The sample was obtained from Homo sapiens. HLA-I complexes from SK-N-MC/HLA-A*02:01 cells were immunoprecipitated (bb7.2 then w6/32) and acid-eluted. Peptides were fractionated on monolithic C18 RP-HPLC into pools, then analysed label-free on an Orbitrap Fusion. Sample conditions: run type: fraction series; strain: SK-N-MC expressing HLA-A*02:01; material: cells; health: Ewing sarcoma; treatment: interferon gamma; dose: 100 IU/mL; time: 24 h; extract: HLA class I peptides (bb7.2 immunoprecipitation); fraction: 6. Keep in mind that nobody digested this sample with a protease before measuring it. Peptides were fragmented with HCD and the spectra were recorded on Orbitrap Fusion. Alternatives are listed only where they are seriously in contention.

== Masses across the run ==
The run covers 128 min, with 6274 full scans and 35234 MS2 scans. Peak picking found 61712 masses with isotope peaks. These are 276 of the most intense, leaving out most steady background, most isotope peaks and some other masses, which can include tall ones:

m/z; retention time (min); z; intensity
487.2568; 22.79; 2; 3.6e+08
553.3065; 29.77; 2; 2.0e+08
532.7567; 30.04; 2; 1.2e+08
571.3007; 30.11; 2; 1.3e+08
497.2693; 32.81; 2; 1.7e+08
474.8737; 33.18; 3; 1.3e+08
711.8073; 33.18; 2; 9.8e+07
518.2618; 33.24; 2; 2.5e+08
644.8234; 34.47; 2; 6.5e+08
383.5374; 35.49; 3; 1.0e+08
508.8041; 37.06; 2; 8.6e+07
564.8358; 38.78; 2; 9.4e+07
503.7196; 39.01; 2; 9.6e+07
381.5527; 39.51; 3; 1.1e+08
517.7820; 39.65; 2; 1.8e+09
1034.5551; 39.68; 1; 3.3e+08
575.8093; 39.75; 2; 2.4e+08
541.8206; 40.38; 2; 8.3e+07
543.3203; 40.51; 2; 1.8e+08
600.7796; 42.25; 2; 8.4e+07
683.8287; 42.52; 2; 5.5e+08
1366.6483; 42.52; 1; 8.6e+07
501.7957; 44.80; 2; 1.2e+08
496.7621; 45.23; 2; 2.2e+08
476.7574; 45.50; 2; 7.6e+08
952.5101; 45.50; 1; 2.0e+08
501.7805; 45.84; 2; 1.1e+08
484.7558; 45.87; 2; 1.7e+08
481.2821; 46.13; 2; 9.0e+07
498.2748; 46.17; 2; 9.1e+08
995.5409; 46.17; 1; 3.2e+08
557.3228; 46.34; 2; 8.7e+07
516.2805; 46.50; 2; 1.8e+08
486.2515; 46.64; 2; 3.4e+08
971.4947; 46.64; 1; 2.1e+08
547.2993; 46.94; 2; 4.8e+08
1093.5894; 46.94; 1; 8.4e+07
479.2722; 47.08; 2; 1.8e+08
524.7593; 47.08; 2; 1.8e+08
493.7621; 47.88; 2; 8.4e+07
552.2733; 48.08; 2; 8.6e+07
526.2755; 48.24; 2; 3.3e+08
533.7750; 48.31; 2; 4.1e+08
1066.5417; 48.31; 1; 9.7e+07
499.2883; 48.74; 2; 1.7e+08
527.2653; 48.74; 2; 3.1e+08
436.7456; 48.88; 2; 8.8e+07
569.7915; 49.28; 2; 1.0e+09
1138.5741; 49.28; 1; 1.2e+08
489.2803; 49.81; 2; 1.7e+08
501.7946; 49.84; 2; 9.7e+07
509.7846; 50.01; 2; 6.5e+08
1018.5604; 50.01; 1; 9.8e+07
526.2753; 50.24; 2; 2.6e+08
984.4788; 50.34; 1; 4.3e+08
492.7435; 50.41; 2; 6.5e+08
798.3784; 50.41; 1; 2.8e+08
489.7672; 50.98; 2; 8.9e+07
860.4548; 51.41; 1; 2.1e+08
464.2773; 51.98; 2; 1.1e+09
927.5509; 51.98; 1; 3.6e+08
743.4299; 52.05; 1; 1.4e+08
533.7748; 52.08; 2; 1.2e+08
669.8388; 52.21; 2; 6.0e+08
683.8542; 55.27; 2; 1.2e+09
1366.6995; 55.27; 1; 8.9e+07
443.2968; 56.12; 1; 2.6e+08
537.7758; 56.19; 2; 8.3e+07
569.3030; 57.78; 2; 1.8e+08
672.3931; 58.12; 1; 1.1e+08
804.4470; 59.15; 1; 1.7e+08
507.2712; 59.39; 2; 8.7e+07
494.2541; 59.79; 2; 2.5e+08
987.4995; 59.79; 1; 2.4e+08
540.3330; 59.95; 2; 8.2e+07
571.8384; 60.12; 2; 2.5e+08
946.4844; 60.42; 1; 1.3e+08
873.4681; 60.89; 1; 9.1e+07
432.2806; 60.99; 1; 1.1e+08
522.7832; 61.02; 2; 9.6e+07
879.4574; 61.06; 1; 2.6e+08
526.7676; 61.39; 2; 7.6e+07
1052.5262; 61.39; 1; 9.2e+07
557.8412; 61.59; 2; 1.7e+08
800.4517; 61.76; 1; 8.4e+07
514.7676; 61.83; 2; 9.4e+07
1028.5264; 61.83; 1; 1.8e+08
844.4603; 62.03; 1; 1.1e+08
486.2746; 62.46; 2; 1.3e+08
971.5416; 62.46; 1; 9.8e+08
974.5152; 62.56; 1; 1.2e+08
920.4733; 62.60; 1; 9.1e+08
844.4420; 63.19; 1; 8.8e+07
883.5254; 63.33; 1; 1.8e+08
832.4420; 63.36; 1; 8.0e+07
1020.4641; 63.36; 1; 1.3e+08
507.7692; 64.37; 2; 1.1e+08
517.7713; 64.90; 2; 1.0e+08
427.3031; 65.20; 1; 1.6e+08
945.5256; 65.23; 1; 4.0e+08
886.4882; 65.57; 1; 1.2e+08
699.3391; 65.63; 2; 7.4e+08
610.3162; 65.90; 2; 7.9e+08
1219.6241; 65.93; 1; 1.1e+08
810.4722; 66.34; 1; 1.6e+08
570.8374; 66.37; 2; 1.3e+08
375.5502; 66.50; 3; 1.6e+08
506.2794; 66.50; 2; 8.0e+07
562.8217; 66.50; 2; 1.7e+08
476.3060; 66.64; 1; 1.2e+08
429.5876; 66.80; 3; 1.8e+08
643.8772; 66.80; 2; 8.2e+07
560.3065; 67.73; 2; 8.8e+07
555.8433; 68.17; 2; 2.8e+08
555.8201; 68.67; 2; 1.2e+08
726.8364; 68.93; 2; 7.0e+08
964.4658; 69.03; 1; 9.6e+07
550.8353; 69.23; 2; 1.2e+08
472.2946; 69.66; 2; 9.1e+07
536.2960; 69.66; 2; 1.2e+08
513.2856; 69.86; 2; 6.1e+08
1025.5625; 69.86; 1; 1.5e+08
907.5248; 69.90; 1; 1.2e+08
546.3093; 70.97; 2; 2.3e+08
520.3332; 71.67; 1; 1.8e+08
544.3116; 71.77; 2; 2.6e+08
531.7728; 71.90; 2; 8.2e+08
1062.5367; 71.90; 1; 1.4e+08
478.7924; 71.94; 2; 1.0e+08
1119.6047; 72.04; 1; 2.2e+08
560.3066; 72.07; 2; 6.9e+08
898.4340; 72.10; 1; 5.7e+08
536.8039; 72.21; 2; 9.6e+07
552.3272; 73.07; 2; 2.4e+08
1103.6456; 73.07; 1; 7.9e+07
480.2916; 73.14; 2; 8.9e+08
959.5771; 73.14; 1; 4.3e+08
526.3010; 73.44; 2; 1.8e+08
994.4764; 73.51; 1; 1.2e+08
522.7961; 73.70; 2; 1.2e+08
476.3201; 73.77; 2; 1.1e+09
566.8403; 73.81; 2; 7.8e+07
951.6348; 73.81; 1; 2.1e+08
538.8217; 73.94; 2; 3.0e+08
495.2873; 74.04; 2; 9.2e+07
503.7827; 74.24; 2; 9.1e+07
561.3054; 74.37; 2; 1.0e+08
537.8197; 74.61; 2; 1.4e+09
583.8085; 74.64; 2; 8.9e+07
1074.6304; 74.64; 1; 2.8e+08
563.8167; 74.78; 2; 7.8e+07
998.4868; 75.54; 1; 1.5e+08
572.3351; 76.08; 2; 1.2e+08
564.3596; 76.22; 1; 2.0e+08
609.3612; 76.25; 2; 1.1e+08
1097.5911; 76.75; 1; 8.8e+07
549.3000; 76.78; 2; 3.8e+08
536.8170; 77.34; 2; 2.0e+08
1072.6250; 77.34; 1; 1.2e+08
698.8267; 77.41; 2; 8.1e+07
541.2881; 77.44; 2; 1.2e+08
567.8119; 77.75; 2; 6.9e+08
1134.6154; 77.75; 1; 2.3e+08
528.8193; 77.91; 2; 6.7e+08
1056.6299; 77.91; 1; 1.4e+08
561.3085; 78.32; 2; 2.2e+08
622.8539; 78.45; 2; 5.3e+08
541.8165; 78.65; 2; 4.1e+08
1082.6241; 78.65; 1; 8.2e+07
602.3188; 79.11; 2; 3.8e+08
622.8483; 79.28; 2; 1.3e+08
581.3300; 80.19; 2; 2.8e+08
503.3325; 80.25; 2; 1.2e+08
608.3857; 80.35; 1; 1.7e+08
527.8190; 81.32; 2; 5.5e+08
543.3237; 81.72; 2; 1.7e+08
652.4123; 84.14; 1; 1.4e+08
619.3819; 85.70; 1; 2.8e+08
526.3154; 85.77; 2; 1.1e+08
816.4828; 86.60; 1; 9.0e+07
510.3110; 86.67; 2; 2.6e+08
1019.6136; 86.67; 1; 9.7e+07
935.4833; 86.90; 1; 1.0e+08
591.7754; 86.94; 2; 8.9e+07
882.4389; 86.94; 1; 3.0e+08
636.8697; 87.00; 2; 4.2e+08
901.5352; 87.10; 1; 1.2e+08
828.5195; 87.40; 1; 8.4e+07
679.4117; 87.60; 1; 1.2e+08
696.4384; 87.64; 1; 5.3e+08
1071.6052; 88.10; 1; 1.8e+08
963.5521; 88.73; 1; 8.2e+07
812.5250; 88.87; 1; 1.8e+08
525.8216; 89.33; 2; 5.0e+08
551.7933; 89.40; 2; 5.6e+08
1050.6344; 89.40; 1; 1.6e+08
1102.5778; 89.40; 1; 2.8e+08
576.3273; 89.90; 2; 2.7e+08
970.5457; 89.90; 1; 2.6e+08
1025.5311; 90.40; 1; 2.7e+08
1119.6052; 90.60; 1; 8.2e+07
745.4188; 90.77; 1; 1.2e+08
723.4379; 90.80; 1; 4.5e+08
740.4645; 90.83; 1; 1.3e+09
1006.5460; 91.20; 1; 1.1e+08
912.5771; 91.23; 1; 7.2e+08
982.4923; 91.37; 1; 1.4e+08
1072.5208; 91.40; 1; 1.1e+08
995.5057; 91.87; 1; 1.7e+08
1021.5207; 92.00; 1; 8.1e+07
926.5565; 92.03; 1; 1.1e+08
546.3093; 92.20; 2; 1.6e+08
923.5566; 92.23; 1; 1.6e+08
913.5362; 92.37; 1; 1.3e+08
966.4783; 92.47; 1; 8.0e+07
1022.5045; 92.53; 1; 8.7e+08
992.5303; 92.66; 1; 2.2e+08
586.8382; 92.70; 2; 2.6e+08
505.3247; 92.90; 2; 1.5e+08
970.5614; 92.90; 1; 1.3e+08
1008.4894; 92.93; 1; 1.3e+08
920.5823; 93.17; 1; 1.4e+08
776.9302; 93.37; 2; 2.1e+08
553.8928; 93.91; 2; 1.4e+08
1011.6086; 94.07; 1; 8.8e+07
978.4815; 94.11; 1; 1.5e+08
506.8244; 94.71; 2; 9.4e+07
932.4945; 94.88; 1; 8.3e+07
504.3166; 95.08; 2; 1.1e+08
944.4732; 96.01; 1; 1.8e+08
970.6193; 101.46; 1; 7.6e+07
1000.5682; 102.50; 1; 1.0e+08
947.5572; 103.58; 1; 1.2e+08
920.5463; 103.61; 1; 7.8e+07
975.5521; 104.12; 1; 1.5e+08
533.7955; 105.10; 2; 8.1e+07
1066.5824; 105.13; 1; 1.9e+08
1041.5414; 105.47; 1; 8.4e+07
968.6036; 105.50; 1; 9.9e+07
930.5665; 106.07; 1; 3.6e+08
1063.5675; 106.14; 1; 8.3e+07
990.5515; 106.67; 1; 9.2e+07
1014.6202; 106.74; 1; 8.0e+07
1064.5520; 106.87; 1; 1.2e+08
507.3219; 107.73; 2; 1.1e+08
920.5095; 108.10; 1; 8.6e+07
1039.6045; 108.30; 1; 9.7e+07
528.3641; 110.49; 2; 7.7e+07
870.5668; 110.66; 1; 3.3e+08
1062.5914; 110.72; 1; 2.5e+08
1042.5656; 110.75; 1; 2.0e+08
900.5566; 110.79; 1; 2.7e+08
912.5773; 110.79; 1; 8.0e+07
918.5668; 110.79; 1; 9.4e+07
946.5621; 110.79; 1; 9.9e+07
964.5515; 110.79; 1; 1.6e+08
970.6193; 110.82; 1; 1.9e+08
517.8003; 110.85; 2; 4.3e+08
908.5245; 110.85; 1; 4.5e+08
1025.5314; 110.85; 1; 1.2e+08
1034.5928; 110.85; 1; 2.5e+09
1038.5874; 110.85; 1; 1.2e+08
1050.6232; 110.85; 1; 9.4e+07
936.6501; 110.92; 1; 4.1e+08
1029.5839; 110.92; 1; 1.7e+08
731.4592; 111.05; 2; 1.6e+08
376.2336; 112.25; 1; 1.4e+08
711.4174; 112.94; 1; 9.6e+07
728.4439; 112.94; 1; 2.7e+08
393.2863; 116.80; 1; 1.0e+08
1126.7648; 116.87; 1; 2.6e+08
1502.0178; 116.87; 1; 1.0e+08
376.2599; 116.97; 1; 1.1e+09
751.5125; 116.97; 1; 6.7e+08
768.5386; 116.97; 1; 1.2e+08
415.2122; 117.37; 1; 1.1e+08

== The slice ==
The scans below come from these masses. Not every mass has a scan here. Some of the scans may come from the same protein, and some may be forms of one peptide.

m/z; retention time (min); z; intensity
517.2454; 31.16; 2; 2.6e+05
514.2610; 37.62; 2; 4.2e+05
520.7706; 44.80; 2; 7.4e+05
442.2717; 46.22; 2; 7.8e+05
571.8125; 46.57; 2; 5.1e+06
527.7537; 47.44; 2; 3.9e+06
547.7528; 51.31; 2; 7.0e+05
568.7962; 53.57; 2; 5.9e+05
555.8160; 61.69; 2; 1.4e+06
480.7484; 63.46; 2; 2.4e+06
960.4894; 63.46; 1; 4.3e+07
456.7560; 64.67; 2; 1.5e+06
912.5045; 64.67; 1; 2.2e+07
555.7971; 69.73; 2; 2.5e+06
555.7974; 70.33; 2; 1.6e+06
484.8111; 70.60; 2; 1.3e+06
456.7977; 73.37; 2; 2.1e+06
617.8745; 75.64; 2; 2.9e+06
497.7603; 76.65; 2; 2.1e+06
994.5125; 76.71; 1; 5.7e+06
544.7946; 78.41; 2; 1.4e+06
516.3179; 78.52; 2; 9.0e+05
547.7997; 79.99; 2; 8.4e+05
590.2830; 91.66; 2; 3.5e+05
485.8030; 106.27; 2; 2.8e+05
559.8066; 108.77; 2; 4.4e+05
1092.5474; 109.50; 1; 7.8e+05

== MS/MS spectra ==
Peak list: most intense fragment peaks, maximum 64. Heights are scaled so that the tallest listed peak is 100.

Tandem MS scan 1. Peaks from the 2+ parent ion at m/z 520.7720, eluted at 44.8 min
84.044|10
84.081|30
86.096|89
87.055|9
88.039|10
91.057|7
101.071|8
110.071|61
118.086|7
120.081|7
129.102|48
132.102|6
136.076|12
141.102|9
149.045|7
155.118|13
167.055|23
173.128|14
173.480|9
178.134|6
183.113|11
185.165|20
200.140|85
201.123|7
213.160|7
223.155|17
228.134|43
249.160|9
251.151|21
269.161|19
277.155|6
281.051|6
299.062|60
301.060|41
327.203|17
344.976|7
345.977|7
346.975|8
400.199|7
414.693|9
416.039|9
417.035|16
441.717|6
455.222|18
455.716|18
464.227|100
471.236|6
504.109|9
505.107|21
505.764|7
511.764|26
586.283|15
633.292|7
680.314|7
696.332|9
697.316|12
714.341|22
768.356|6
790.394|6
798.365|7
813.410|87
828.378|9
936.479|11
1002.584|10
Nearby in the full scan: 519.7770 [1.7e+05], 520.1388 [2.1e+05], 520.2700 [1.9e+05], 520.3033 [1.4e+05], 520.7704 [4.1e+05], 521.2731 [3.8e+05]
Marked peaks:
m/z 86.096: immonium L/I
m/z 813.410: y7
m/z 200.140: a2
m/z 110.071: immonium H
m/z 228.134: b2
m/z 511.764: p-H2O^2+
m/z 714.341: y6
m/z 251.151: y2-H2O
m/z 185.165: internal-IV-CO
m/z 269.161: y2
m/z 455.222: b8^2+
m/z 327.203: b3
m/z 586.283: y5
m/z 697.316: y6-NH3
m/z 84.044: immonium E-H2O
m/z 87.055: a1
m/z 696.332: y6-H2O
m/z 101.071: immonium Q
m/z 213.160: internal-IV
m/z 132.102: y1
Hits: {"NIVQSTEHL": 0.99}

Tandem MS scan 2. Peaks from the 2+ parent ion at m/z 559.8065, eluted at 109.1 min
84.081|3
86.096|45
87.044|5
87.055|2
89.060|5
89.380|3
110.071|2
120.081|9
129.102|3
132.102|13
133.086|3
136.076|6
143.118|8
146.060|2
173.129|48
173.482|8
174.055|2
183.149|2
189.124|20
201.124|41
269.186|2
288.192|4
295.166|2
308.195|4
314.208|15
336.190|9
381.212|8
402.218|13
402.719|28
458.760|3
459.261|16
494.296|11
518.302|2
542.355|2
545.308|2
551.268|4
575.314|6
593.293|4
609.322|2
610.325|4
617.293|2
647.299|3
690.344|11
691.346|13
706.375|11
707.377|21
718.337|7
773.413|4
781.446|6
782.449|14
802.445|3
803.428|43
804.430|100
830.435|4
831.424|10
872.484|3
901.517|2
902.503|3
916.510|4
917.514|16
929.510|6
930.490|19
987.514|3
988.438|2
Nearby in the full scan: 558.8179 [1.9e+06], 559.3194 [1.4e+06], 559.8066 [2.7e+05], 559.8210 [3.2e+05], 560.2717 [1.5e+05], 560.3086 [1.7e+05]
Marked peaks: nothing assigned
Hits: none found

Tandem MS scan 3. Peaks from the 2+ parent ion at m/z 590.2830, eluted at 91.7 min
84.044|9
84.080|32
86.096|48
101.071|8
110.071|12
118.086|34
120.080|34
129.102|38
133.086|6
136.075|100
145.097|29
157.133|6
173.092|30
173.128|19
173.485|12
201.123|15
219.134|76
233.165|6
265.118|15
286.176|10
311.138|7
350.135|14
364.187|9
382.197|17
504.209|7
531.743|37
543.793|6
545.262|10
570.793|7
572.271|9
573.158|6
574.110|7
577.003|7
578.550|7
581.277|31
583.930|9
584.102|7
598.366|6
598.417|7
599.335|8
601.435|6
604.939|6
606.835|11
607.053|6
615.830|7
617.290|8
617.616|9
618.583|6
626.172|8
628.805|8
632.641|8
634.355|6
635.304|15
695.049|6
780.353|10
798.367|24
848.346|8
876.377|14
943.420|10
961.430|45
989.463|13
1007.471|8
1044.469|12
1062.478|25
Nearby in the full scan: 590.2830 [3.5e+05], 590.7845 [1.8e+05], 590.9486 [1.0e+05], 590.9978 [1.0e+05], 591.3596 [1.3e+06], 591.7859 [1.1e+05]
Marked peaks:
m/z 136.075: immonium Y
m/z 219.134: y2
m/z 86.096: immonium L/I
m/z 961.430: b8
m/z 118.086: y1
m/z 120.080: immonium F
m/z 581.277: p-H2O^2+
m/z 173.092: b2
m/z 145.097: a2
m/z 1062.478: b9
m/z 798.367: b7
m/z 382.197: y3
m/z 635.304: b6
m/z 265.118: internal-YT
m/z 201.123: y2-H2O
m/z 876.377: y7-H2O
m/z 350.135: internal-SDF
m/z 989.463: y8-H2O
m/z 1044.469: b9-H2O
m/z 943.420: b8-H2O
m/z 780.353: b7-H2O
m/z 286.176: b3
m/z 545.262: y4
m/z 364.187: y3-H2O
m/z 1007.471: y8
m/z 617.290: b6-H2O
m/z 311.138: internal-FY
Hits: {"TAISDFYYTV": 0.99}

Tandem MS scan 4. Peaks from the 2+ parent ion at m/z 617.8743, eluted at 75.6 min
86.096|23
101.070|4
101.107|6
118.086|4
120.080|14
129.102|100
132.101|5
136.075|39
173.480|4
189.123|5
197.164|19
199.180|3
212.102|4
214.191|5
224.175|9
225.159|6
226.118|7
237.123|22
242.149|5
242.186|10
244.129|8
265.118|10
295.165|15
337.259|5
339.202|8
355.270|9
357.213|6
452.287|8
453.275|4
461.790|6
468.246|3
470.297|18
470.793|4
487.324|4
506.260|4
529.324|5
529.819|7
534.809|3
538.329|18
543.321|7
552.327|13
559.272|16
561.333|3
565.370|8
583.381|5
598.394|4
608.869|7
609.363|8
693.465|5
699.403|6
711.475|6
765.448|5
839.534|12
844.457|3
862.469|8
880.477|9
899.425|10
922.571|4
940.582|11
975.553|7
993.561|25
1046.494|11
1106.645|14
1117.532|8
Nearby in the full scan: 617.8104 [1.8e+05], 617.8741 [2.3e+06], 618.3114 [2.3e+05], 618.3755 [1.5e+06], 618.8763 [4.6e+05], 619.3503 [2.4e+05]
Marked peaks:
m/z 136.075: immonium Y
m/z 993.561: y8
m/z 86.096: immonium L/I
m/z 237.123: internal-TY-CO
m/z 470.297: b4
m/z 295.165: y2
m/z 1106.645: y9
m/z 552.327: b9^2+
m/z 839.534: b7
m/z 940.582: b8
m/z 242.186: b2
m/z 265.118: internal-TY
m/z 880.477: y7
m/z 355.270: b3
m/z 224.175: b2-H2O
m/z 452.287: b4-H2O
m/z 609.363: p-NH3^2+
m/z 244.129: internal-DK
m/z 862.469: y7-H2O
m/z 608.869: p-H2O^2+
m/z 975.553: y8-H2O
m/z 543.321: b9-H2O^2+
m/z 357.213: internal-LDK
m/z 711.475: b6
m/z 225.159: b2-NH3
m/z 461.790: b8-H2O^2+
m/z 101.107: a1
m/z 242.149: internal-LQ
m/z 693.465: b6-H2O
m/z 765.448: y6
m/z 214.191: a2
m/z 337.259: b3-H2O
m/z 132.101: y1
m/z 453.275: b4-NH3
m/z 598.394: b5
m/z 101.070: immonium Q
m/z 922.571: b8-H2O
m/z 470.793: b8^2+
m/z 506.260: y4-H2O
Hits: {"KLLDKLQTYL": 0.99}

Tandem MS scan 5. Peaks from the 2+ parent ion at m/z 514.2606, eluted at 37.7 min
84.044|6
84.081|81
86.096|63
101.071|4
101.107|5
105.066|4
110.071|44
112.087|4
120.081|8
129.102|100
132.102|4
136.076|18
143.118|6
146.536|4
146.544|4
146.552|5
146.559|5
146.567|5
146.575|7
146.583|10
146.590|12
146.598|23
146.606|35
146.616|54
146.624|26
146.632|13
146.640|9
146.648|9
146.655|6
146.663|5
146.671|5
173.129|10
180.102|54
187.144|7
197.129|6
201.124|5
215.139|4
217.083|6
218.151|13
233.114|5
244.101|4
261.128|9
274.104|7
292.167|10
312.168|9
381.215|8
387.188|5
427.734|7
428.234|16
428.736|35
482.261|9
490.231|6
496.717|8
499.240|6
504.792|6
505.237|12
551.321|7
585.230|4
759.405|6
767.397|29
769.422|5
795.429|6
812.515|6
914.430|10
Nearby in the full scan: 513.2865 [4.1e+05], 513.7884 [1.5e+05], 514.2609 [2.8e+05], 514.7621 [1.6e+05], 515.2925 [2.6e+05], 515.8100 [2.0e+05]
Marked peaks:
m/z 84.081: immonium K-NH3
m/z 86.096: immonium L/I
m/z 767.397: y7
m/z 136.076: immonium Y
m/z 218.151: y2
m/z 914.430: y8
m/z 482.261: p-CH4SO^2+
m/z 261.128: b2
m/z 381.215: y3
m/z 551.321: y5
m/z 197.129: b2-CH4SO
m/z 84.044: immonium E-H2O
m/z 201.124: y2-NH3
m/z 101.107: immonium K
Hits: {"LM[Oxidation]SEGLYKA": 0.99}

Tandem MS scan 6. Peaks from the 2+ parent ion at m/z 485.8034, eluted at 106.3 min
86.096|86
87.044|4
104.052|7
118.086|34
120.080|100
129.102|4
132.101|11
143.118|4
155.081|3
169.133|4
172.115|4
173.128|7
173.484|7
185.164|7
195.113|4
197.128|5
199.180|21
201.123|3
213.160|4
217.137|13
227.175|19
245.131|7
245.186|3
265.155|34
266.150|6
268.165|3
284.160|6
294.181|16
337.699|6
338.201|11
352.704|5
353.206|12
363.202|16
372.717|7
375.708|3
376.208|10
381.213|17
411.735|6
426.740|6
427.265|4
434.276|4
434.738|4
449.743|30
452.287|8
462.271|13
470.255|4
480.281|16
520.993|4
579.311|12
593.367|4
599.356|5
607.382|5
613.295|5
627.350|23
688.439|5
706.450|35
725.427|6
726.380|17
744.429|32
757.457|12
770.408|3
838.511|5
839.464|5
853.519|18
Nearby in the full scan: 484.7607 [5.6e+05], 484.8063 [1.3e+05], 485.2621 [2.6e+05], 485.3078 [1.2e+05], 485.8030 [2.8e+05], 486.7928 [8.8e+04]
Marked peaks:
m/z 120.080: immonium F
m/z 86.096: immonium L/I
m/z 706.450: b7
m/z 118.086: y1
m/z 265.155: y2
m/z 744.429: y7
m/z 627.350: internal-PPVSVF
m/z 199.180: a2
m/z 227.175: b2
m/z 853.519: b8
m/z 381.213: internal-PPVS
m/z 480.281: internal-PPVSV
m/z 294.181: internal-PPV
m/z 284.160: internal-PVS
m/z 266.150: internal-PVS-H2O
m/z 688.439: b7-H2O
m/z 197.128: internal-PV
m/z 607.382: b6
m/z 169.133: internal-PV-CO
m/z 195.113: internal-PP
Hits: {"ILPPVSVFV": 0.95}

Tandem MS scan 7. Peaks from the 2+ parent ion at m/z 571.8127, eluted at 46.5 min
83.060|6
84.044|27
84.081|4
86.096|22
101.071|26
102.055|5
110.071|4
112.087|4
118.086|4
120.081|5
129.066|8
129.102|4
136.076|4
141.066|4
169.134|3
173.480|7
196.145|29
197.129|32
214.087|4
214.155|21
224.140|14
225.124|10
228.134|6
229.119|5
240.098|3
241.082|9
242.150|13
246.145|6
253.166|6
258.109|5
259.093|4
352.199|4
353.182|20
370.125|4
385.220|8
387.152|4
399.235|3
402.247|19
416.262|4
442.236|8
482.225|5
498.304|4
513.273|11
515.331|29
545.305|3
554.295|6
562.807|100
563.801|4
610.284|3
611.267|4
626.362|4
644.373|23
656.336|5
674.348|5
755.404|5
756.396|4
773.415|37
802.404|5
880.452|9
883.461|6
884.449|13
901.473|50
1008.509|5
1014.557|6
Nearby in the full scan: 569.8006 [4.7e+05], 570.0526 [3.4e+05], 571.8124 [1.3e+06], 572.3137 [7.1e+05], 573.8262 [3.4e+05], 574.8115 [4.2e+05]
Marked peaks:
m/z 562.807: p-H2O^2+
m/z 901.473: y7
m/z 773.415: y6
m/z 515.331: y4
m/z 84.044: immonium E-H2O
m/z 101.071: a1
m/z 644.373: y5
m/z 86.096: immonium L/I
m/z 214.155: a2
m/z 353.182: b3-NH3
m/z 402.247: y3
m/z 224.140: b2-H2O
m/z 242.150: b2
m/z 884.449: y7-NH3
m/z 513.273: b8^2+
m/z 225.124: b2-NH3
m/z 241.082: internal-EE-H2O
m/z 880.452: b7-NH3
m/z 442.236: y7-H2O^2+
m/z 385.220: y3-NH3
m/z 883.461: y7-H2O
m/z 228.134: y2-H2O
m/z 1014.557: y8
m/z 246.145: y2
m/z 482.225: b4-NH3
m/z 755.404: y6-H2O
m/z 258.109: internal-QE
m/z 229.119: y2-NH3
m/z 1008.509: b8-NH3
m/z 102.055: immonium E
m/z 611.267: b5-NH3
m/z 112.087: immonium R-NH3
m/z 626.362: y5-H2O
m/z 118.086: y1
m/z 756.396: y6-NH3
m/z 387.152: internal-QEE
m/z 498.304: y4-NH3
m/z 352.199: b3-H2O
m/z 259.093: internal-EE
m/z 610.284: b5-H2O
m/z 240.098: internal-QE-H2O
m/z 399.235: internal-ELR
Hits: {"QLQEELRQV": 0.99}

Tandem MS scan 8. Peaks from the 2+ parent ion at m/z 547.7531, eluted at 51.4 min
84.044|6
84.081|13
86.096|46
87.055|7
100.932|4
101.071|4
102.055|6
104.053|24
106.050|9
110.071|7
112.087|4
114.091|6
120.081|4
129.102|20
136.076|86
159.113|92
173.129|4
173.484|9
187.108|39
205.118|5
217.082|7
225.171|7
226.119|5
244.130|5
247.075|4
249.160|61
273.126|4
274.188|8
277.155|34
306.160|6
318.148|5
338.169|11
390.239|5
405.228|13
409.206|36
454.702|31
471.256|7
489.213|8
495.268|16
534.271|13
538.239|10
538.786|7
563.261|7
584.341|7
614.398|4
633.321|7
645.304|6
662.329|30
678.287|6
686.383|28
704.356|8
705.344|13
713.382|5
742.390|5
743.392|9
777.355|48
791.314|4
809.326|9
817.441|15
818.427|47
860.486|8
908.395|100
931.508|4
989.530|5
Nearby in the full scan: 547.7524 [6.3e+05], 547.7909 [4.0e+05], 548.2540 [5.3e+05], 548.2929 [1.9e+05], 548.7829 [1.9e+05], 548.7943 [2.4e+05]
Marked peaks:
m/z 908.395: y7
m/z 159.113: a2
m/z 777.355: y6
m/z 187.108: b2
m/z 454.702: y7^2+
m/z 662.329: y5
m/z 104.053: immonium M
m/z 534.271: y4
m/z 405.228: y3
m/z 274.188: y2
m/z 489.213: b8^2+
m/z 102.055: immonium E
m/z 645.304: y5-NH3
m/z 84.044: immonium E-H2O
m/z 318.148: b3
m/z 101.071: immonium Q
m/z 112.087: immonium R-NH3
Hits: {"SVMDQEMRV": 0.99}
Apparently also in the isolation window: YLIDKNLES [z=2] - y1 106.050, b2 277.155, b3 390.239, y6 705.344, y7 818.427, b7 860.486, y8 931.508, b8 989.530

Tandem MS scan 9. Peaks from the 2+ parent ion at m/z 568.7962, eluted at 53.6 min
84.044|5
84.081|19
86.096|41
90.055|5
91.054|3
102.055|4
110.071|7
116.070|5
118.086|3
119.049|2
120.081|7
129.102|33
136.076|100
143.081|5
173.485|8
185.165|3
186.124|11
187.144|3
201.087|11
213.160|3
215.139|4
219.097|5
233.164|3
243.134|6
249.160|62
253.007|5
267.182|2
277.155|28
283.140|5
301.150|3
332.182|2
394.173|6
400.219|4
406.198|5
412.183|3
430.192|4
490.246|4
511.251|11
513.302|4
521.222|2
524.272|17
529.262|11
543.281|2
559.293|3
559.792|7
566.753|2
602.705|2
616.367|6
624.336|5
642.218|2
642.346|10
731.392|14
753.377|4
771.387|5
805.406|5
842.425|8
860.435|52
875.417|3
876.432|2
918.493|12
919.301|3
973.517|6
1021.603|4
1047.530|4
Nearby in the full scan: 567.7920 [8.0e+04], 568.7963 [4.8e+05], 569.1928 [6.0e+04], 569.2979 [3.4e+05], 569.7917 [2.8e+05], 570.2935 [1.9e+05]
Marked peaks:
m/z 136.076: immonium Y
m/z 249.160: a2
m/z 860.435: y8
m/z 86.096: immonium L/I
m/z 277.155: b2
m/z 84.081: immonium K-NH3
m/z 524.272: b9^2+
m/z 731.392: y7
m/z 918.493: b8
m/z 201.087: y2-H2O
m/z 186.124: internal-GK
m/z 842.425: y8-H2O
m/z 559.792: p-H2O^2+
m/z 243.134: internal-LE
m/z 616.367: y6
m/z 973.517: y9
m/z 84.044: immonium E-H2O
m/z 805.406: b7
m/z 90.055: y1
m/z 406.198: b3
m/z 219.097: y2
m/z 400.219: internal-DGKV
m/z 215.139: internal-LE-CO
m/z 102.055: immonium E
m/z 430.192: internal-EDGK
m/z 1047.530: b9
m/z 185.165: internal-VL-CO
m/z 301.150: internal-DGK
m/z 213.160: internal-VL
m/z 332.182: y3
m/z 521.222: b4
Hits: {"YLEDGKVLEA": 0.99}

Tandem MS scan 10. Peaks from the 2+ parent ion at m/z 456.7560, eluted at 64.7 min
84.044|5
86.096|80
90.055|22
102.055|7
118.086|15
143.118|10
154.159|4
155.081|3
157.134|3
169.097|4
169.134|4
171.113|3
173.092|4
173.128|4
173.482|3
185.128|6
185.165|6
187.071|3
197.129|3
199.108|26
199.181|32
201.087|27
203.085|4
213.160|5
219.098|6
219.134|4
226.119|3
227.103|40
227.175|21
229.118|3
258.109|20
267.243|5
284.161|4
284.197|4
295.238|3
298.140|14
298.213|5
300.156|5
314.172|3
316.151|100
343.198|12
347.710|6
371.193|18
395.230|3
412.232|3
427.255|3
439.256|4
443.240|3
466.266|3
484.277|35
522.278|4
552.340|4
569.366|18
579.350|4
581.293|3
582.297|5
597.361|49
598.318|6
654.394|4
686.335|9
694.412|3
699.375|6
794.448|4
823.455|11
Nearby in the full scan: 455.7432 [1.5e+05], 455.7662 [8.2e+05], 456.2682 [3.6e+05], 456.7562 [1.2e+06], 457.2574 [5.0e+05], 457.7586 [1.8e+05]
Marked peaks:
m/z 316.151: y3
m/z 86.096: immonium L/I
m/z 597.361: b6
m/z 227.103: internal-PE
m/z 484.277: b5
m/z 199.181: a2
m/z 201.087: y2-H2O
m/z 199.108: internal-PE-CO
m/z 90.055: y1
m/z 227.175: b2
m/z 258.109: internal-AEG
m/z 569.366: a6
m/z 371.193: internal-IAEG
m/z 298.140: y3-H2O
m/z 823.455: b8
m/z 143.118: internal-GI-CO
m/z 686.335: y7
m/z 102.055: immonium E
m/z 219.098: y2
m/z 185.128: internal-IA
m/z 84.044: immonium E-H2O
m/z 300.156: internal-EGI
m/z 298.213: b3
m/z 579.350: b6-H2O
m/z 157.134: internal-IA-CO
m/z 466.266: b5-H2O
m/z 187.071: internal-EG
m/z 314.172: internal-IAE
m/z 427.255: b4
m/z 171.113: internal-GI
m/z 694.412: b7
Hits: {"IIAEGIPEA": 0.99}

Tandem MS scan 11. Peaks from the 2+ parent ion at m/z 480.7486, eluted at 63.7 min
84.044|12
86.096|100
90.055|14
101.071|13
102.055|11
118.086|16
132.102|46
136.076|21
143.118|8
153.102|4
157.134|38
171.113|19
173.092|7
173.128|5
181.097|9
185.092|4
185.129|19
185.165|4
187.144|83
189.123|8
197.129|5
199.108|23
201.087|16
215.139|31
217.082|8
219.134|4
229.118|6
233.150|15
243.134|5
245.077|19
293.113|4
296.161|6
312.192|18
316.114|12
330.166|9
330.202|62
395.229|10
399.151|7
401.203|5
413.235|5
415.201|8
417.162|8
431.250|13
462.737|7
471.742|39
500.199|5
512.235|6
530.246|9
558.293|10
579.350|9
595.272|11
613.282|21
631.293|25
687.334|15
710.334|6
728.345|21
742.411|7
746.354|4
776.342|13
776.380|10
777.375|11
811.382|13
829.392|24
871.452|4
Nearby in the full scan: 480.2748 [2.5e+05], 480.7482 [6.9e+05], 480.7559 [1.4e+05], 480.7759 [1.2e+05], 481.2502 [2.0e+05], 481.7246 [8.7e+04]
Marked peaks:
m/z 86.096: immonium L/I
m/z 187.144: a2
m/z 330.202: y3
m/z 132.102: y1
m/z 471.742: p-H2O^2+
m/z 215.139: b2
m/z 631.293: b6
m/z 829.392: b8
m/z 199.108: internal-TP
m/z 613.282: b6-H2O
m/z 728.345: b7
m/z 245.077: internal-DE
m/z 171.113: internal-TP-CO
m/z 312.192: y3-H2O
m/z 201.087: internal-EA
m/z 233.150: y2
m/z 431.250: y4
m/z 811.382: b8-H2O
m/z 84.044: immonium E-H2O
m/z 316.114: internal-DEA
m/z 102.055: immonium E
m/z 330.166: b3
m/z 181.097: internal-TP-H2O
m/z 530.246: b5
m/z 217.082: internal-DE-CO
m/z 417.162: internal-DEAT
m/z 173.092: internal-AT
m/z 512.235: b5-H2O
m/z 710.334: b7-H2O
m/z 229.118: internal-LD
m/z 197.129: b2-H2O
m/z 413.235: y4-H2O
m/z 746.354: y7
Hits: {"TLDEATPTL": 0.99}

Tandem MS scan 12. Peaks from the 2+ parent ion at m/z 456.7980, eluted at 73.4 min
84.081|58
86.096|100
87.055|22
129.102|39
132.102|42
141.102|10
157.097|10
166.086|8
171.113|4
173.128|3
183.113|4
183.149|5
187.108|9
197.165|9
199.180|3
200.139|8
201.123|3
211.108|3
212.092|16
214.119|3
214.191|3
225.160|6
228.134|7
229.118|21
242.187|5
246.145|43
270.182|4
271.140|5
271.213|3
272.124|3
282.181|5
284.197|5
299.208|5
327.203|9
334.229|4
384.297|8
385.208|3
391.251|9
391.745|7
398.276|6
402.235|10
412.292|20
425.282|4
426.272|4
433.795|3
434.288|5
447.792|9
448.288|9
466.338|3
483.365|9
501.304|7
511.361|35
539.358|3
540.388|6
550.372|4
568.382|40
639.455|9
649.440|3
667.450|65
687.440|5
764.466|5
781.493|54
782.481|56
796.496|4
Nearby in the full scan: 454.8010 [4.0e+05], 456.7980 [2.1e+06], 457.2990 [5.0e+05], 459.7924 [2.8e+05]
Marked peaks:
m/z 86.096: immonium L/I
m/z 667.450: b7
m/z 84.081: immonium K-NH3
m/z 781.493: b8
m/z 246.145: y2
m/z 132.102: y1
m/z 568.382: b6
m/z 129.102: internal-VG-CO
m/z 511.361: b5
m/z 87.055: immonium N
m/z 229.118: y2-NH3
m/z 412.292: b4
m/z 157.097: internal-VG
m/z 402.235: y4
m/z 448.288: p-NH3^2+
m/z 391.251: b8^2+
m/z 447.792: p-H2O^2+
m/z 483.365: a5
m/z 327.203: y3-H2O
m/z 639.455: a7
m/z 384.297: a4
m/z 501.304: y5
m/z 228.134: y2-H2O
m/z 540.388: a6
m/z 225.160: b2-NH3
m/z 299.208: b3
m/z 764.466: b8-NH3
m/z 271.140: internal-GVN
m/z 242.187: b2
m/z 282.181: b3-NH3
m/z 284.197: internal-LGL
m/z 270.182: internal-GLV
m/z 171.113: internal-LG
m/z 550.372: b6-H2O
m/z 334.229: b7^2+
m/z 214.119: internal-VN
m/z 385.208: y4-NH3
m/z 271.213: a3
m/z 649.440: b7-H2O
m/z 214.191: a2
Hits: {"KLGLVGVNL": 0.99}

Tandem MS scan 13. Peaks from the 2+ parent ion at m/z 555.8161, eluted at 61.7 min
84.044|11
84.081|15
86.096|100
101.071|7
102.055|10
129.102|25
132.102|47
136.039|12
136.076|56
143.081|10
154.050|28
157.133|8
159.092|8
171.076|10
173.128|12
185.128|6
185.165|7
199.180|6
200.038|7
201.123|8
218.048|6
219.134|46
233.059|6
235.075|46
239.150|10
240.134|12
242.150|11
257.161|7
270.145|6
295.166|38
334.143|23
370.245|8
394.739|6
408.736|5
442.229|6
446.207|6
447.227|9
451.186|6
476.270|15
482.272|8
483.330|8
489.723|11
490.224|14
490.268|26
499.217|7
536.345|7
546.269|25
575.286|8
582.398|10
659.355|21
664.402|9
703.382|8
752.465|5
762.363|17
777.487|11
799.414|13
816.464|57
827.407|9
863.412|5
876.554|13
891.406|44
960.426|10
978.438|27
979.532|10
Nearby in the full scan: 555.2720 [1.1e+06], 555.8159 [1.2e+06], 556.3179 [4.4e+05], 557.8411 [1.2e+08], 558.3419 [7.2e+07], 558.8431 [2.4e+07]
Marked peaks:
m/z 86.096: immonium L/I
m/z 816.464: b7
m/z 136.076: immonium Y
m/z 132.102: y1
m/z 235.075: b2
m/z 295.166: y2
m/z 490.268: b8^2+
m/z 334.143: b3
m/z 84.081: immonium K-NH3
m/z 876.554: y7
m/z 242.150: internal-IQ
m/z 84.044: immonium Q-NH3
m/z 777.487: y6
m/z 171.076: b2-CH4SO
m/z 979.532: b8
m/z 664.402: y5
m/z 447.227: b4
m/z 370.245: internal-IQK
m/z 575.286: b5
m/z 483.330: internal-IQKI
m/z 703.382: b6
m/z 536.345: y4
m/z 257.161: internal-QK
m/z 101.071: immonium Q
m/z 270.145: b3-CH4SO
m/z 408.736: b7^2+
m/z 752.465: b7-CH4SO
Hits: {"SM[Oxidation]VIQKIYL": 0.99}

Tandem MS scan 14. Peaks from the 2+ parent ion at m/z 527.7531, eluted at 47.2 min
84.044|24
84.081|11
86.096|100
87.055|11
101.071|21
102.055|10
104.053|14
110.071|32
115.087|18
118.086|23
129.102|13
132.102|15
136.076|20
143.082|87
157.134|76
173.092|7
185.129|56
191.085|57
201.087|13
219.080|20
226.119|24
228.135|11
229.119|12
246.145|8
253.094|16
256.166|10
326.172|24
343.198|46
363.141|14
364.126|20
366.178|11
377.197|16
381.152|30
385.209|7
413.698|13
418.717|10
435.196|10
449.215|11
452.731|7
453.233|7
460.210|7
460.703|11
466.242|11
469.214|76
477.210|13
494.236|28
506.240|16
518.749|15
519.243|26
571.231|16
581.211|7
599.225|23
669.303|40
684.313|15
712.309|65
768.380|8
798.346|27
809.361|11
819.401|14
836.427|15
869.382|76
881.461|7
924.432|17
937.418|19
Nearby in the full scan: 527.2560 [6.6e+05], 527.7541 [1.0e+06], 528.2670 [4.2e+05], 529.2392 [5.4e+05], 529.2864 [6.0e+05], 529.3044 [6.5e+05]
Marked peaks: nothing assigned
Hits: unidentified

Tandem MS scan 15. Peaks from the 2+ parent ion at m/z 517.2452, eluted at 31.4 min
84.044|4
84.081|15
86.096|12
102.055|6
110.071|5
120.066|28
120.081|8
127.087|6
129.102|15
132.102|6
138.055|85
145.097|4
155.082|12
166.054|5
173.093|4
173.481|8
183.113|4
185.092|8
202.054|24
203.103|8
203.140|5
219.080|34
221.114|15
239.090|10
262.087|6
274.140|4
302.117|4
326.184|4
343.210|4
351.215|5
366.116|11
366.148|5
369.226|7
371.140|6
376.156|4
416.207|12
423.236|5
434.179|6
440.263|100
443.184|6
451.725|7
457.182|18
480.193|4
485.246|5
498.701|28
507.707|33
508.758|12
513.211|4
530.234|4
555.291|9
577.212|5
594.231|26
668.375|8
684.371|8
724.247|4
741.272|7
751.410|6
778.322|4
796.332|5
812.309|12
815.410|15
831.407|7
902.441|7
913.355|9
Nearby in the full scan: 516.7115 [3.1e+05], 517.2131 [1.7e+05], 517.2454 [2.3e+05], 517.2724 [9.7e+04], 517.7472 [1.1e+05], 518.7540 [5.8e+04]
Marked peaks:
m/z 440.263: y4
m/z 219.080: b2
m/z 594.231: b5
m/z 815.410: y7
m/z 86.096: immonium L/I
m/z 366.116: b3
m/z 555.291: y5
m/z 668.375: y6
m/z 902.441: y8
m/z 451.725: y8^2+
m/z 751.410: y7-CH4SO
m/z 423.236: y4-NH3
m/z 351.215: internal-PPR
m/z 485.246: p-CH4SO^2+
m/z 326.184: y3-NH3
m/z 343.210: y3
m/z 376.156: internal-M[Oxidation]ID
m/z 302.117: b3-CH4SO
Hits: {"MSM[Oxidation]IDPPRA": 0.99}

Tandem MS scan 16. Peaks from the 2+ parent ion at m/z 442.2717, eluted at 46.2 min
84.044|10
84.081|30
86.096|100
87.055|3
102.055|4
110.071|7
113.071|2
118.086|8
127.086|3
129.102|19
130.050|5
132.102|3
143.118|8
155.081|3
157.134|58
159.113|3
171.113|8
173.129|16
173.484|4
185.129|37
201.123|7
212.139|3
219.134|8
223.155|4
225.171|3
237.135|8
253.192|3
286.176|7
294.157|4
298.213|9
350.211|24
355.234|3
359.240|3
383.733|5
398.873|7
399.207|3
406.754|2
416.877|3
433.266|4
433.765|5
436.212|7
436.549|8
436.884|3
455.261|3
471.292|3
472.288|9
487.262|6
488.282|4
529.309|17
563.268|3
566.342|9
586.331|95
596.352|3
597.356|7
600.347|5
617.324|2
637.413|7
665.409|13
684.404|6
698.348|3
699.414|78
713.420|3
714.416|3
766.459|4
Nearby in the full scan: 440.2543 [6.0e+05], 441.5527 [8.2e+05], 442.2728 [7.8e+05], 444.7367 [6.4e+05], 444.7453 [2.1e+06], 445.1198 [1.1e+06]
Marked peaks:
m/z 86.096: immonium L/I
m/z 586.331: y6
m/z 699.414: y7
m/z 157.134: a2
m/z 185.129: b2
m/z 350.211: y7^2+
m/z 529.309: y5
m/z 665.409: b7
m/z 472.288: y4
m/z 298.213: b3
m/z 219.134: y2
m/z 118.086: y1
m/z 143.118: internal-LG-CO
m/z 171.113: internal-LG
m/z 637.413: a7
m/z 201.123: y2-H2O
m/z 383.733: b8^2+
m/z 433.266: p-H2O^2+
m/z 766.459: b8
m/z 155.081: internal-GP
m/z 355.234: b4
m/z 455.261: y4-NH3
m/z 127.086: internal-GP-CO
m/z 406.754: y8^2+
Hits: {"ALLGGPRTV": 0.99}

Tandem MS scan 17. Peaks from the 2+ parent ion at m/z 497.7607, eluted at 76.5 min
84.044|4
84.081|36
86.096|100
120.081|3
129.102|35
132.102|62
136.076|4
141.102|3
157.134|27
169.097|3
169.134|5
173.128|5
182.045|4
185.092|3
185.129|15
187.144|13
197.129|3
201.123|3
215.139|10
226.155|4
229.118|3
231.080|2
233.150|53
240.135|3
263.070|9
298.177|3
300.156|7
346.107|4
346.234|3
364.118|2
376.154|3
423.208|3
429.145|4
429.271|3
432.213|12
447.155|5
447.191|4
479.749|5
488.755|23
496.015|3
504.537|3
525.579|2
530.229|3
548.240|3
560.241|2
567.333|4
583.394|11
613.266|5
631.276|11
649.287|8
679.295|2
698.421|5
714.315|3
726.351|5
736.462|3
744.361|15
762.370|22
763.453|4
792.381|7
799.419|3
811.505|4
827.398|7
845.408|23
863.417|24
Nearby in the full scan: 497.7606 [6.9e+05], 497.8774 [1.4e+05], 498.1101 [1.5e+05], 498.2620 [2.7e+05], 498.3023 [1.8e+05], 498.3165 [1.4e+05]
Marked peaks:
m/z 86.096: immonium L/I
m/z 132.102: y1
m/z 233.150: y2
m/z 157.134: a2
m/z 863.417: b8
m/z 845.408: b8-H2O
m/z 488.755: p-H2O^2+
m/z 762.370: b7
m/z 185.129: b2
m/z 744.361: b7-H2O
m/z 631.276: b6-H2O
m/z 215.139: y2-H2O
m/z 263.070: internal-DM[Oxidation]
m/z 649.287: b6
m/z 792.381: y7-H2O
m/z 300.156: b3
m/z 346.107: internal-DM[Oxidation]T-H2O
m/z 447.191: b4
m/z 429.271: y4-H2O
m/z 548.240: b5
m/z 530.229: b5-H2O
m/z 376.154: internal-LDM[Oxidation]
m/z 799.419: b8-CH4SO
m/z 229.118: internal-LD
m/z 346.234: y3
m/z 201.123: internal-LD-CO
m/z 364.118: internal-DM[Oxidation]T
Hits: {"ALDM[Oxidation]TTLTI": 0.99}

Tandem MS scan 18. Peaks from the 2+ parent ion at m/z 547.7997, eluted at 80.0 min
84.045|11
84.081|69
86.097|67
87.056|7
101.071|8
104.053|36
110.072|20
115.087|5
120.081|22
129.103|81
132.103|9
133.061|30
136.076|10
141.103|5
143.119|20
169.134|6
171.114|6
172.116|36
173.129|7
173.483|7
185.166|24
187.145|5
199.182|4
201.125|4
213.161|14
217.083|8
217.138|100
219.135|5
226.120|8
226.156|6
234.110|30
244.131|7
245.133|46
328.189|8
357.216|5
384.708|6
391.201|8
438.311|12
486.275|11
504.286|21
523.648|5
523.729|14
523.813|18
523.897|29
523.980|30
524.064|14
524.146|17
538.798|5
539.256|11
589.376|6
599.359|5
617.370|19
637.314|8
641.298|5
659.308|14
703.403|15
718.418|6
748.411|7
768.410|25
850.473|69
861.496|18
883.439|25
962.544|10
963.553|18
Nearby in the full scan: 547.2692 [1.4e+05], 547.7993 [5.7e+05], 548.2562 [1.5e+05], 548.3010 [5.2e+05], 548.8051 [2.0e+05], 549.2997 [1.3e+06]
Marked peaks:
m/z 217.138: a2
m/z 850.473: y7
m/z 84.081: immonium K-NH3
m/z 86.097: immonium L/I
m/z 245.133: b2
m/z 104.053: immonium M
m/z 133.061: y1
m/z 234.110: y2
m/z 120.081: immonium F
m/z 504.286: internal-LFDK
m/z 861.496: b7
m/z 963.553: y8
m/z 703.403: y6
m/z 962.544: b8
m/z 391.201: internal-FDK
m/z 217.083: y2-NH3
m/z 87.056: immonium N
m/z 244.131: internal-DK
m/z 748.411: b6
m/z 538.798: p-H2O^2+
m/z 357.216: internal-DKL
Hits: {"MLFDKLITN": 0.99}

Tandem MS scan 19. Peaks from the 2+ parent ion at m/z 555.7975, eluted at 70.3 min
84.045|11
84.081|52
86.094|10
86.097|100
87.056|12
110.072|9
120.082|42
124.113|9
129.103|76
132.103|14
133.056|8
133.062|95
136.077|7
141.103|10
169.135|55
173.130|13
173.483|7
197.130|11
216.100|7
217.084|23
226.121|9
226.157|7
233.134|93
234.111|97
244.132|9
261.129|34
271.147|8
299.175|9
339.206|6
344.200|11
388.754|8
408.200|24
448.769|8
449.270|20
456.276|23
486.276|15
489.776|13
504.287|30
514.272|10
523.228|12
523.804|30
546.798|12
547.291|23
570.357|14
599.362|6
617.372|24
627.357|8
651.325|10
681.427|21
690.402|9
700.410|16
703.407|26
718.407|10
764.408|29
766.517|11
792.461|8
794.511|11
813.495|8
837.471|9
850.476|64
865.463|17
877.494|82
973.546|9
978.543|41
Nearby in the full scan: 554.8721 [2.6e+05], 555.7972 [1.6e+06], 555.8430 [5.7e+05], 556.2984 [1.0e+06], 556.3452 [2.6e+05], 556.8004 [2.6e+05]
Against scan 18, this peptide measures about 16.00 Da heavier. The peaks in common include that scan's y1, y2, y6 and y7. Shifted by that mass: that scan's b2 to 261.129, b6 to 764.408, b7 to 877.494, b8 to 978.543.
Marked peaks:
m/z 86.097: immonium L/I
m/z 234.111: y2
m/z 133.062: y1
m/z 233.134: a2
m/z 877.494: b7
m/z 850.476: y7
m/z 84.081: immonium K-NH3
m/z 120.082: immonium F
m/z 978.543: b8
m/z 261.129: b2
m/z 523.804: p-CH4SO^2+
m/z 504.287: internal-LFDK
m/z 764.408: b6
m/z 703.407: y6
m/z 408.200: b3
m/z 217.084: y2-NH3
m/z 547.291: p-NH3^2+
m/z 700.410: b6-CH4SO
m/z 489.776: b8^2+
m/z 87.056: immonium N
m/z 523.228: b4
m/z 546.798: p-H2O^2+
m/z 197.130: b2-CH4SO
m/z 344.200: b3-CH4SO
m/z 651.325: b5
m/z 244.132: internal-DK
m/z 813.495: b7-CH4SO
m/z 216.100: y2-H2O
Hits: {"M[Oxidation]LFDKLITN": 0.99}

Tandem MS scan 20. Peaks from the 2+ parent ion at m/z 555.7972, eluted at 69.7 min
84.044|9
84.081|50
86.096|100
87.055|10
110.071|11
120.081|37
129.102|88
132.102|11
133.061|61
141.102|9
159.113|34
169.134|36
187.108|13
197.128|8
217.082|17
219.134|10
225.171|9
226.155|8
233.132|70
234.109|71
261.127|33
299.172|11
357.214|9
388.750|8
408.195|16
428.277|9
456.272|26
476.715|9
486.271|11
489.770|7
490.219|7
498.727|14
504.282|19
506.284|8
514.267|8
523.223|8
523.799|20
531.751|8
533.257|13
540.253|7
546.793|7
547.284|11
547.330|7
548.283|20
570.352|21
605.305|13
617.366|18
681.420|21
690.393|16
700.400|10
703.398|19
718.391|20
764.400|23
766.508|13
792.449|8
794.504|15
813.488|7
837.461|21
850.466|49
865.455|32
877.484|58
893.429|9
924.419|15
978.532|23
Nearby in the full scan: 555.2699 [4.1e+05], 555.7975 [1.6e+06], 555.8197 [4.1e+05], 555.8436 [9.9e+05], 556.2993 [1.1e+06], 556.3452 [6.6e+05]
Same precursor as scan 19. The peaks in common include that scan's b6, b7, b8, b8^2+, y1, y2, y6 and y7.
Marked peaks:
m/z 86.096: immonium L/I
m/z 234.109: y2
m/z 233.132: a2
m/z 133.061: y1
m/z 877.484: b7
m/z 84.081: immonium K-NH3
m/z 850.466: y7
m/z 120.081: immonium F
m/z 261.127: b2
m/z 764.400: b6
m/z 978.532: b8
m/z 523.799: p-CH4SO^2+
m/z 703.398: y6
m/z 504.282: internal-LFDK
m/z 217.082: y2-NH3
m/z 408.195: b3
m/z 547.284: p-NH3^2+
m/z 87.055: immonium N
m/z 700.400: b6-CH4SO
m/z 357.214: internal-DKL
m/z 523.223: b4
m/z 197.128: b2-CH4SO
m/z 489.770: b8^2+
m/z 546.793: p-H2O^2+
m/z 813.488: b7-CH4SO
Hits: {"M[Oxidation]LFDKLITN": 0.99}
Apparently also in the isolation window: RLYDGLFKV [z=2] - b4 548.283, b5 605.305, b6 718.391, b7 865.455

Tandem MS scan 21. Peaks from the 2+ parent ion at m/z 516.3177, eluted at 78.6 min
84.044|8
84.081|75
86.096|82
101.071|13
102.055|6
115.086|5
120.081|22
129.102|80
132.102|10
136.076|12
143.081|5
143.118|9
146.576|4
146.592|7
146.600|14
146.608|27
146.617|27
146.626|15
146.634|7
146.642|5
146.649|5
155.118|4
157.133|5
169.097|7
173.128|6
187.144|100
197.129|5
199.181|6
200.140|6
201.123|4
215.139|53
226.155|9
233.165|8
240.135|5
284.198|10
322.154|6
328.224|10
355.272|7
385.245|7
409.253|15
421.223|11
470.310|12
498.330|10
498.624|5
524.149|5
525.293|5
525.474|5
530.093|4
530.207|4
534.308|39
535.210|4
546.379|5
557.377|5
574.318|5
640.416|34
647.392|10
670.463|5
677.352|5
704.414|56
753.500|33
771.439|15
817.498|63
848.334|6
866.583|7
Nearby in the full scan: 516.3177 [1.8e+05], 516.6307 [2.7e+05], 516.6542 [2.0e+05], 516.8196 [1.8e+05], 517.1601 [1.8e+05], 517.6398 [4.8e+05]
Marked peaks:
m/z 187.144: a2
m/z 86.096: immonium L/I
m/z 817.498: y7
m/z 704.414: y6
m/z 215.139: b2
m/z 534.308: y4
m/z 640.416: y6-CH4SO
m/z 753.500: y7-CH4SO
m/z 409.253: y7^2+
m/z 470.310: y4-CH4SO
m/z 421.223: y3
m/z 328.224: b3
m/z 284.198: internal-LLG
m/z 498.330: b5
m/z 647.392: y5
m/z 385.245: b4
m/z 866.583: b8
m/z 322.154: y2
m/z 102.055: y1-CH4SO
m/z 197.129: b2-H2O
Hits: {"TLLGIIVRM[Oxidation]": 0.98}

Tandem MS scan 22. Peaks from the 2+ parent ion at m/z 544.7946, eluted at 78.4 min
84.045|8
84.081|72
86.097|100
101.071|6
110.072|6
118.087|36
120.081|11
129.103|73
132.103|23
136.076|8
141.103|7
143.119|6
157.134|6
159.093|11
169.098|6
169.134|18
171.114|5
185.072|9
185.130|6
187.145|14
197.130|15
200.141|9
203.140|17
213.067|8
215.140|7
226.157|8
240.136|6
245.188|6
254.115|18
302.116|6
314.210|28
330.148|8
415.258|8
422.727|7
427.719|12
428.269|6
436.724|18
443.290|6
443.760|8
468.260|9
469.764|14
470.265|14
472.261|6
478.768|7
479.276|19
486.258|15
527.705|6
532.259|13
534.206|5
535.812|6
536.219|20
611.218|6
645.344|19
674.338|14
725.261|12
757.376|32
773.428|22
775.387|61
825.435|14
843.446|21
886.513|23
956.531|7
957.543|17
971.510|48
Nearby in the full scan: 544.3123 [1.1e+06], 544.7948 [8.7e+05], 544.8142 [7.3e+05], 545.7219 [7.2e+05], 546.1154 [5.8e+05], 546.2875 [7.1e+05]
Marked peaks:
m/z 86.097: immonium L/I
m/z 84.081: immonium K-NH3
m/z 775.387: b6
m/z 971.510: b8
m/z 118.087: y1
m/z 757.376: b6-H2O
m/z 314.210: y3
m/z 436.724: b7^2+
m/z 486.258: b8^2+
m/z 674.338: b5
m/z 427.719: b7-H2O^2+
m/z 159.093: immonium W
m/z 415.258: y4
m/z 428.269: b3
m/z 534.206: internal-WDMT
Hits: {"KLWDMTPVV": 0.75, "KIWDMTPVV": 0.20}

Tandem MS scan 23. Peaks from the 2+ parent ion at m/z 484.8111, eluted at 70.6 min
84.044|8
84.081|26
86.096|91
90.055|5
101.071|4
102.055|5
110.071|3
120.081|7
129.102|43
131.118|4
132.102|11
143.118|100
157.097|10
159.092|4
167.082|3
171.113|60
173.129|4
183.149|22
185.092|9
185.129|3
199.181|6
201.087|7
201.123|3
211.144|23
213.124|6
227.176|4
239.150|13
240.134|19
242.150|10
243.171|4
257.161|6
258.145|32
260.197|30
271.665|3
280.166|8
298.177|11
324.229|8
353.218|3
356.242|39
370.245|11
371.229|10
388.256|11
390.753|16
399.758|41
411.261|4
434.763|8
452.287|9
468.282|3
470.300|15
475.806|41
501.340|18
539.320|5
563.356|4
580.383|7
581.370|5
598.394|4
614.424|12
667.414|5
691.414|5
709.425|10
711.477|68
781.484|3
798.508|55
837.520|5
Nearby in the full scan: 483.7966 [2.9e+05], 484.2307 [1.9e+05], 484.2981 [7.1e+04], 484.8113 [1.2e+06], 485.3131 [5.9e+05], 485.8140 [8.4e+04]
Marked peaks:
m/z 143.118: a2
m/z 86.096: immonium L/I
m/z 711.477: y6
m/z 171.113: b2
m/z 798.508: y7
m/z 399.758: y7^2+
m/z 475.806: p-H2O^2+
m/z 356.242: y6^2+
m/z 258.145: b3
m/z 260.197: y2
m/z 84.081: immonium K-NH3
m/z 211.144: internal-PL
m/z 183.149: internal-PL-CO
m/z 240.134: b3-H2O
m/z 501.340: y4
m/z 390.753: y7-H2O^2+
m/z 614.424: y5
m/z 132.102: y1
m/z 388.256: y3
m/z 298.177: internal-LSP
m/z 370.245: y3-H2O
m/z 157.097: internal-SP-CO
m/z 709.425: b7
m/z 371.229: y3-NH3
m/z 242.150: internal-LQ
m/z 185.092: internal-SP
m/z 452.287: internal-PLLQ
m/z 280.166: internal-LSP-H2O
m/z 84.044: immonium Q-NH3
m/z 324.229: internal-PLL
m/z 580.383: internal-PLLQK
m/z 257.161: internal-QK
m/z 199.181: internal-LL-CO
m/z 581.370: b6
m/z 691.414: b7-H2O
m/z 837.520: b8
m/z 411.261: internal-LSPL
m/z 563.356: b6-H2O
m/z 227.176: internal-LL
m/z 101.071: immonium Q
m/z 243.171: y2-NH3
m/z 173.129: internal-LS-CO
m/z 201.123: internal-LS
m/z 167.082: internal-SP-H2O
m/z 468.282: b5
m/z 781.484: y7-NH3
Hits: {"GLSPLLQKI": 0.99}

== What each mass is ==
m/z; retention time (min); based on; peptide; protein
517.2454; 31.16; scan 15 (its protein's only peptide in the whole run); MSM[Oxidation]IDPPRA; ATP1A2 (or a close relative) (rests on one peptide)
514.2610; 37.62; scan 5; LM[Oxidation]SEGLYKA; TAB1
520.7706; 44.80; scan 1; NIVQSTEHL; ATAD2
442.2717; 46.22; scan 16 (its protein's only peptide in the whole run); ALLGGPRTV; PRMT7 (rests on one peptide)
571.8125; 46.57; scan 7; QLQEELRQV; MAD1L1
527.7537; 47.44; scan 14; no label; -
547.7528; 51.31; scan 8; SVMDQEMRV; MAD1L1
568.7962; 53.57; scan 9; YLEDGKVLEA; WDR26
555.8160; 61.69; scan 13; SM[Oxidation]VIQKIYL; SACS
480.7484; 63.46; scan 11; TLDEATPTL; TAB1
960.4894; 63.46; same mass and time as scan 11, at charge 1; TLDEATPTL; TAB1
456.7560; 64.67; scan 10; IIAEGIPEA; ACLY
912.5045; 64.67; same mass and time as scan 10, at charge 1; IIAEGIPEA; ACLY
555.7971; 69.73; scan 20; M[Oxidation]LFDKLITN; ATAD2
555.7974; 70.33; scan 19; M[Oxidation]LFDKLITN; ATAD2
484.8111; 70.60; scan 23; GLSPLLQKI; SCFD2
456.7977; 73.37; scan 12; KLGLVGVNL; ACLY
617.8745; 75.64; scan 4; KLLDKLQTYL; WDR26
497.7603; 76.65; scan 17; ALDM[Oxidation]TTLTI; PSMC6
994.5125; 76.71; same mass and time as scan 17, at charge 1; ALDM[Oxidation]TTLTI; PSMC6
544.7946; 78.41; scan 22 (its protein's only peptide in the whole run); KLWDMTPVV (I or L uncertain); WDFY2 (or a close relative) (rests on one peptide)
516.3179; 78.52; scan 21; TLLGIIVRM[Oxidation]; WDR26
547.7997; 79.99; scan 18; MLFDKLITN; ATAD2
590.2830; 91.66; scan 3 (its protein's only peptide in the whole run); TAISDFYYTV; SELENON (rests on one peptide)
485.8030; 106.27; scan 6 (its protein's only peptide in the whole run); ILPPVSVFV; PADI2 (rests on one peptide)
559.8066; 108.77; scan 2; no label; -
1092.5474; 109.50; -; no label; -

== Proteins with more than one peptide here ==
- Scans 1, 18, 19 and 20: 2 peptides of ATPase family AAA domain-containing protein 2 (ATAD2, Q6PL18). These scans cover residues 137-145 and 171-179 of its 1390 residues.
- Scans 4, 9 and 21: 3 peptides of WD repeat-containing protein 26 (WDR26, Q9H7D7). These scans cover residues 203-211, 223-232 and 281-290 of its 661 residues.
- Scans 5 and 11: 2 peptides of TGF-beta-activated kinase 1 and MAP3K7-binding protein 1 (TAB1, Q15750). These scans cover residues 287-295 and 426-434 of its 504 residues.
- Scans 7 and 8: 2 peptides of Mitotic spindle assembly checkpoint protein MAD1 (MAD1L1, Q9Y6D9). These scans cover residues 172-180 and 368-376 of its 718 residues.
- Scans 10 and 12: 2 peptides of ATP-citrate synthase (ACLY, P53396). These scans cover residues 68-76 and 596-604 of its 1101 residues.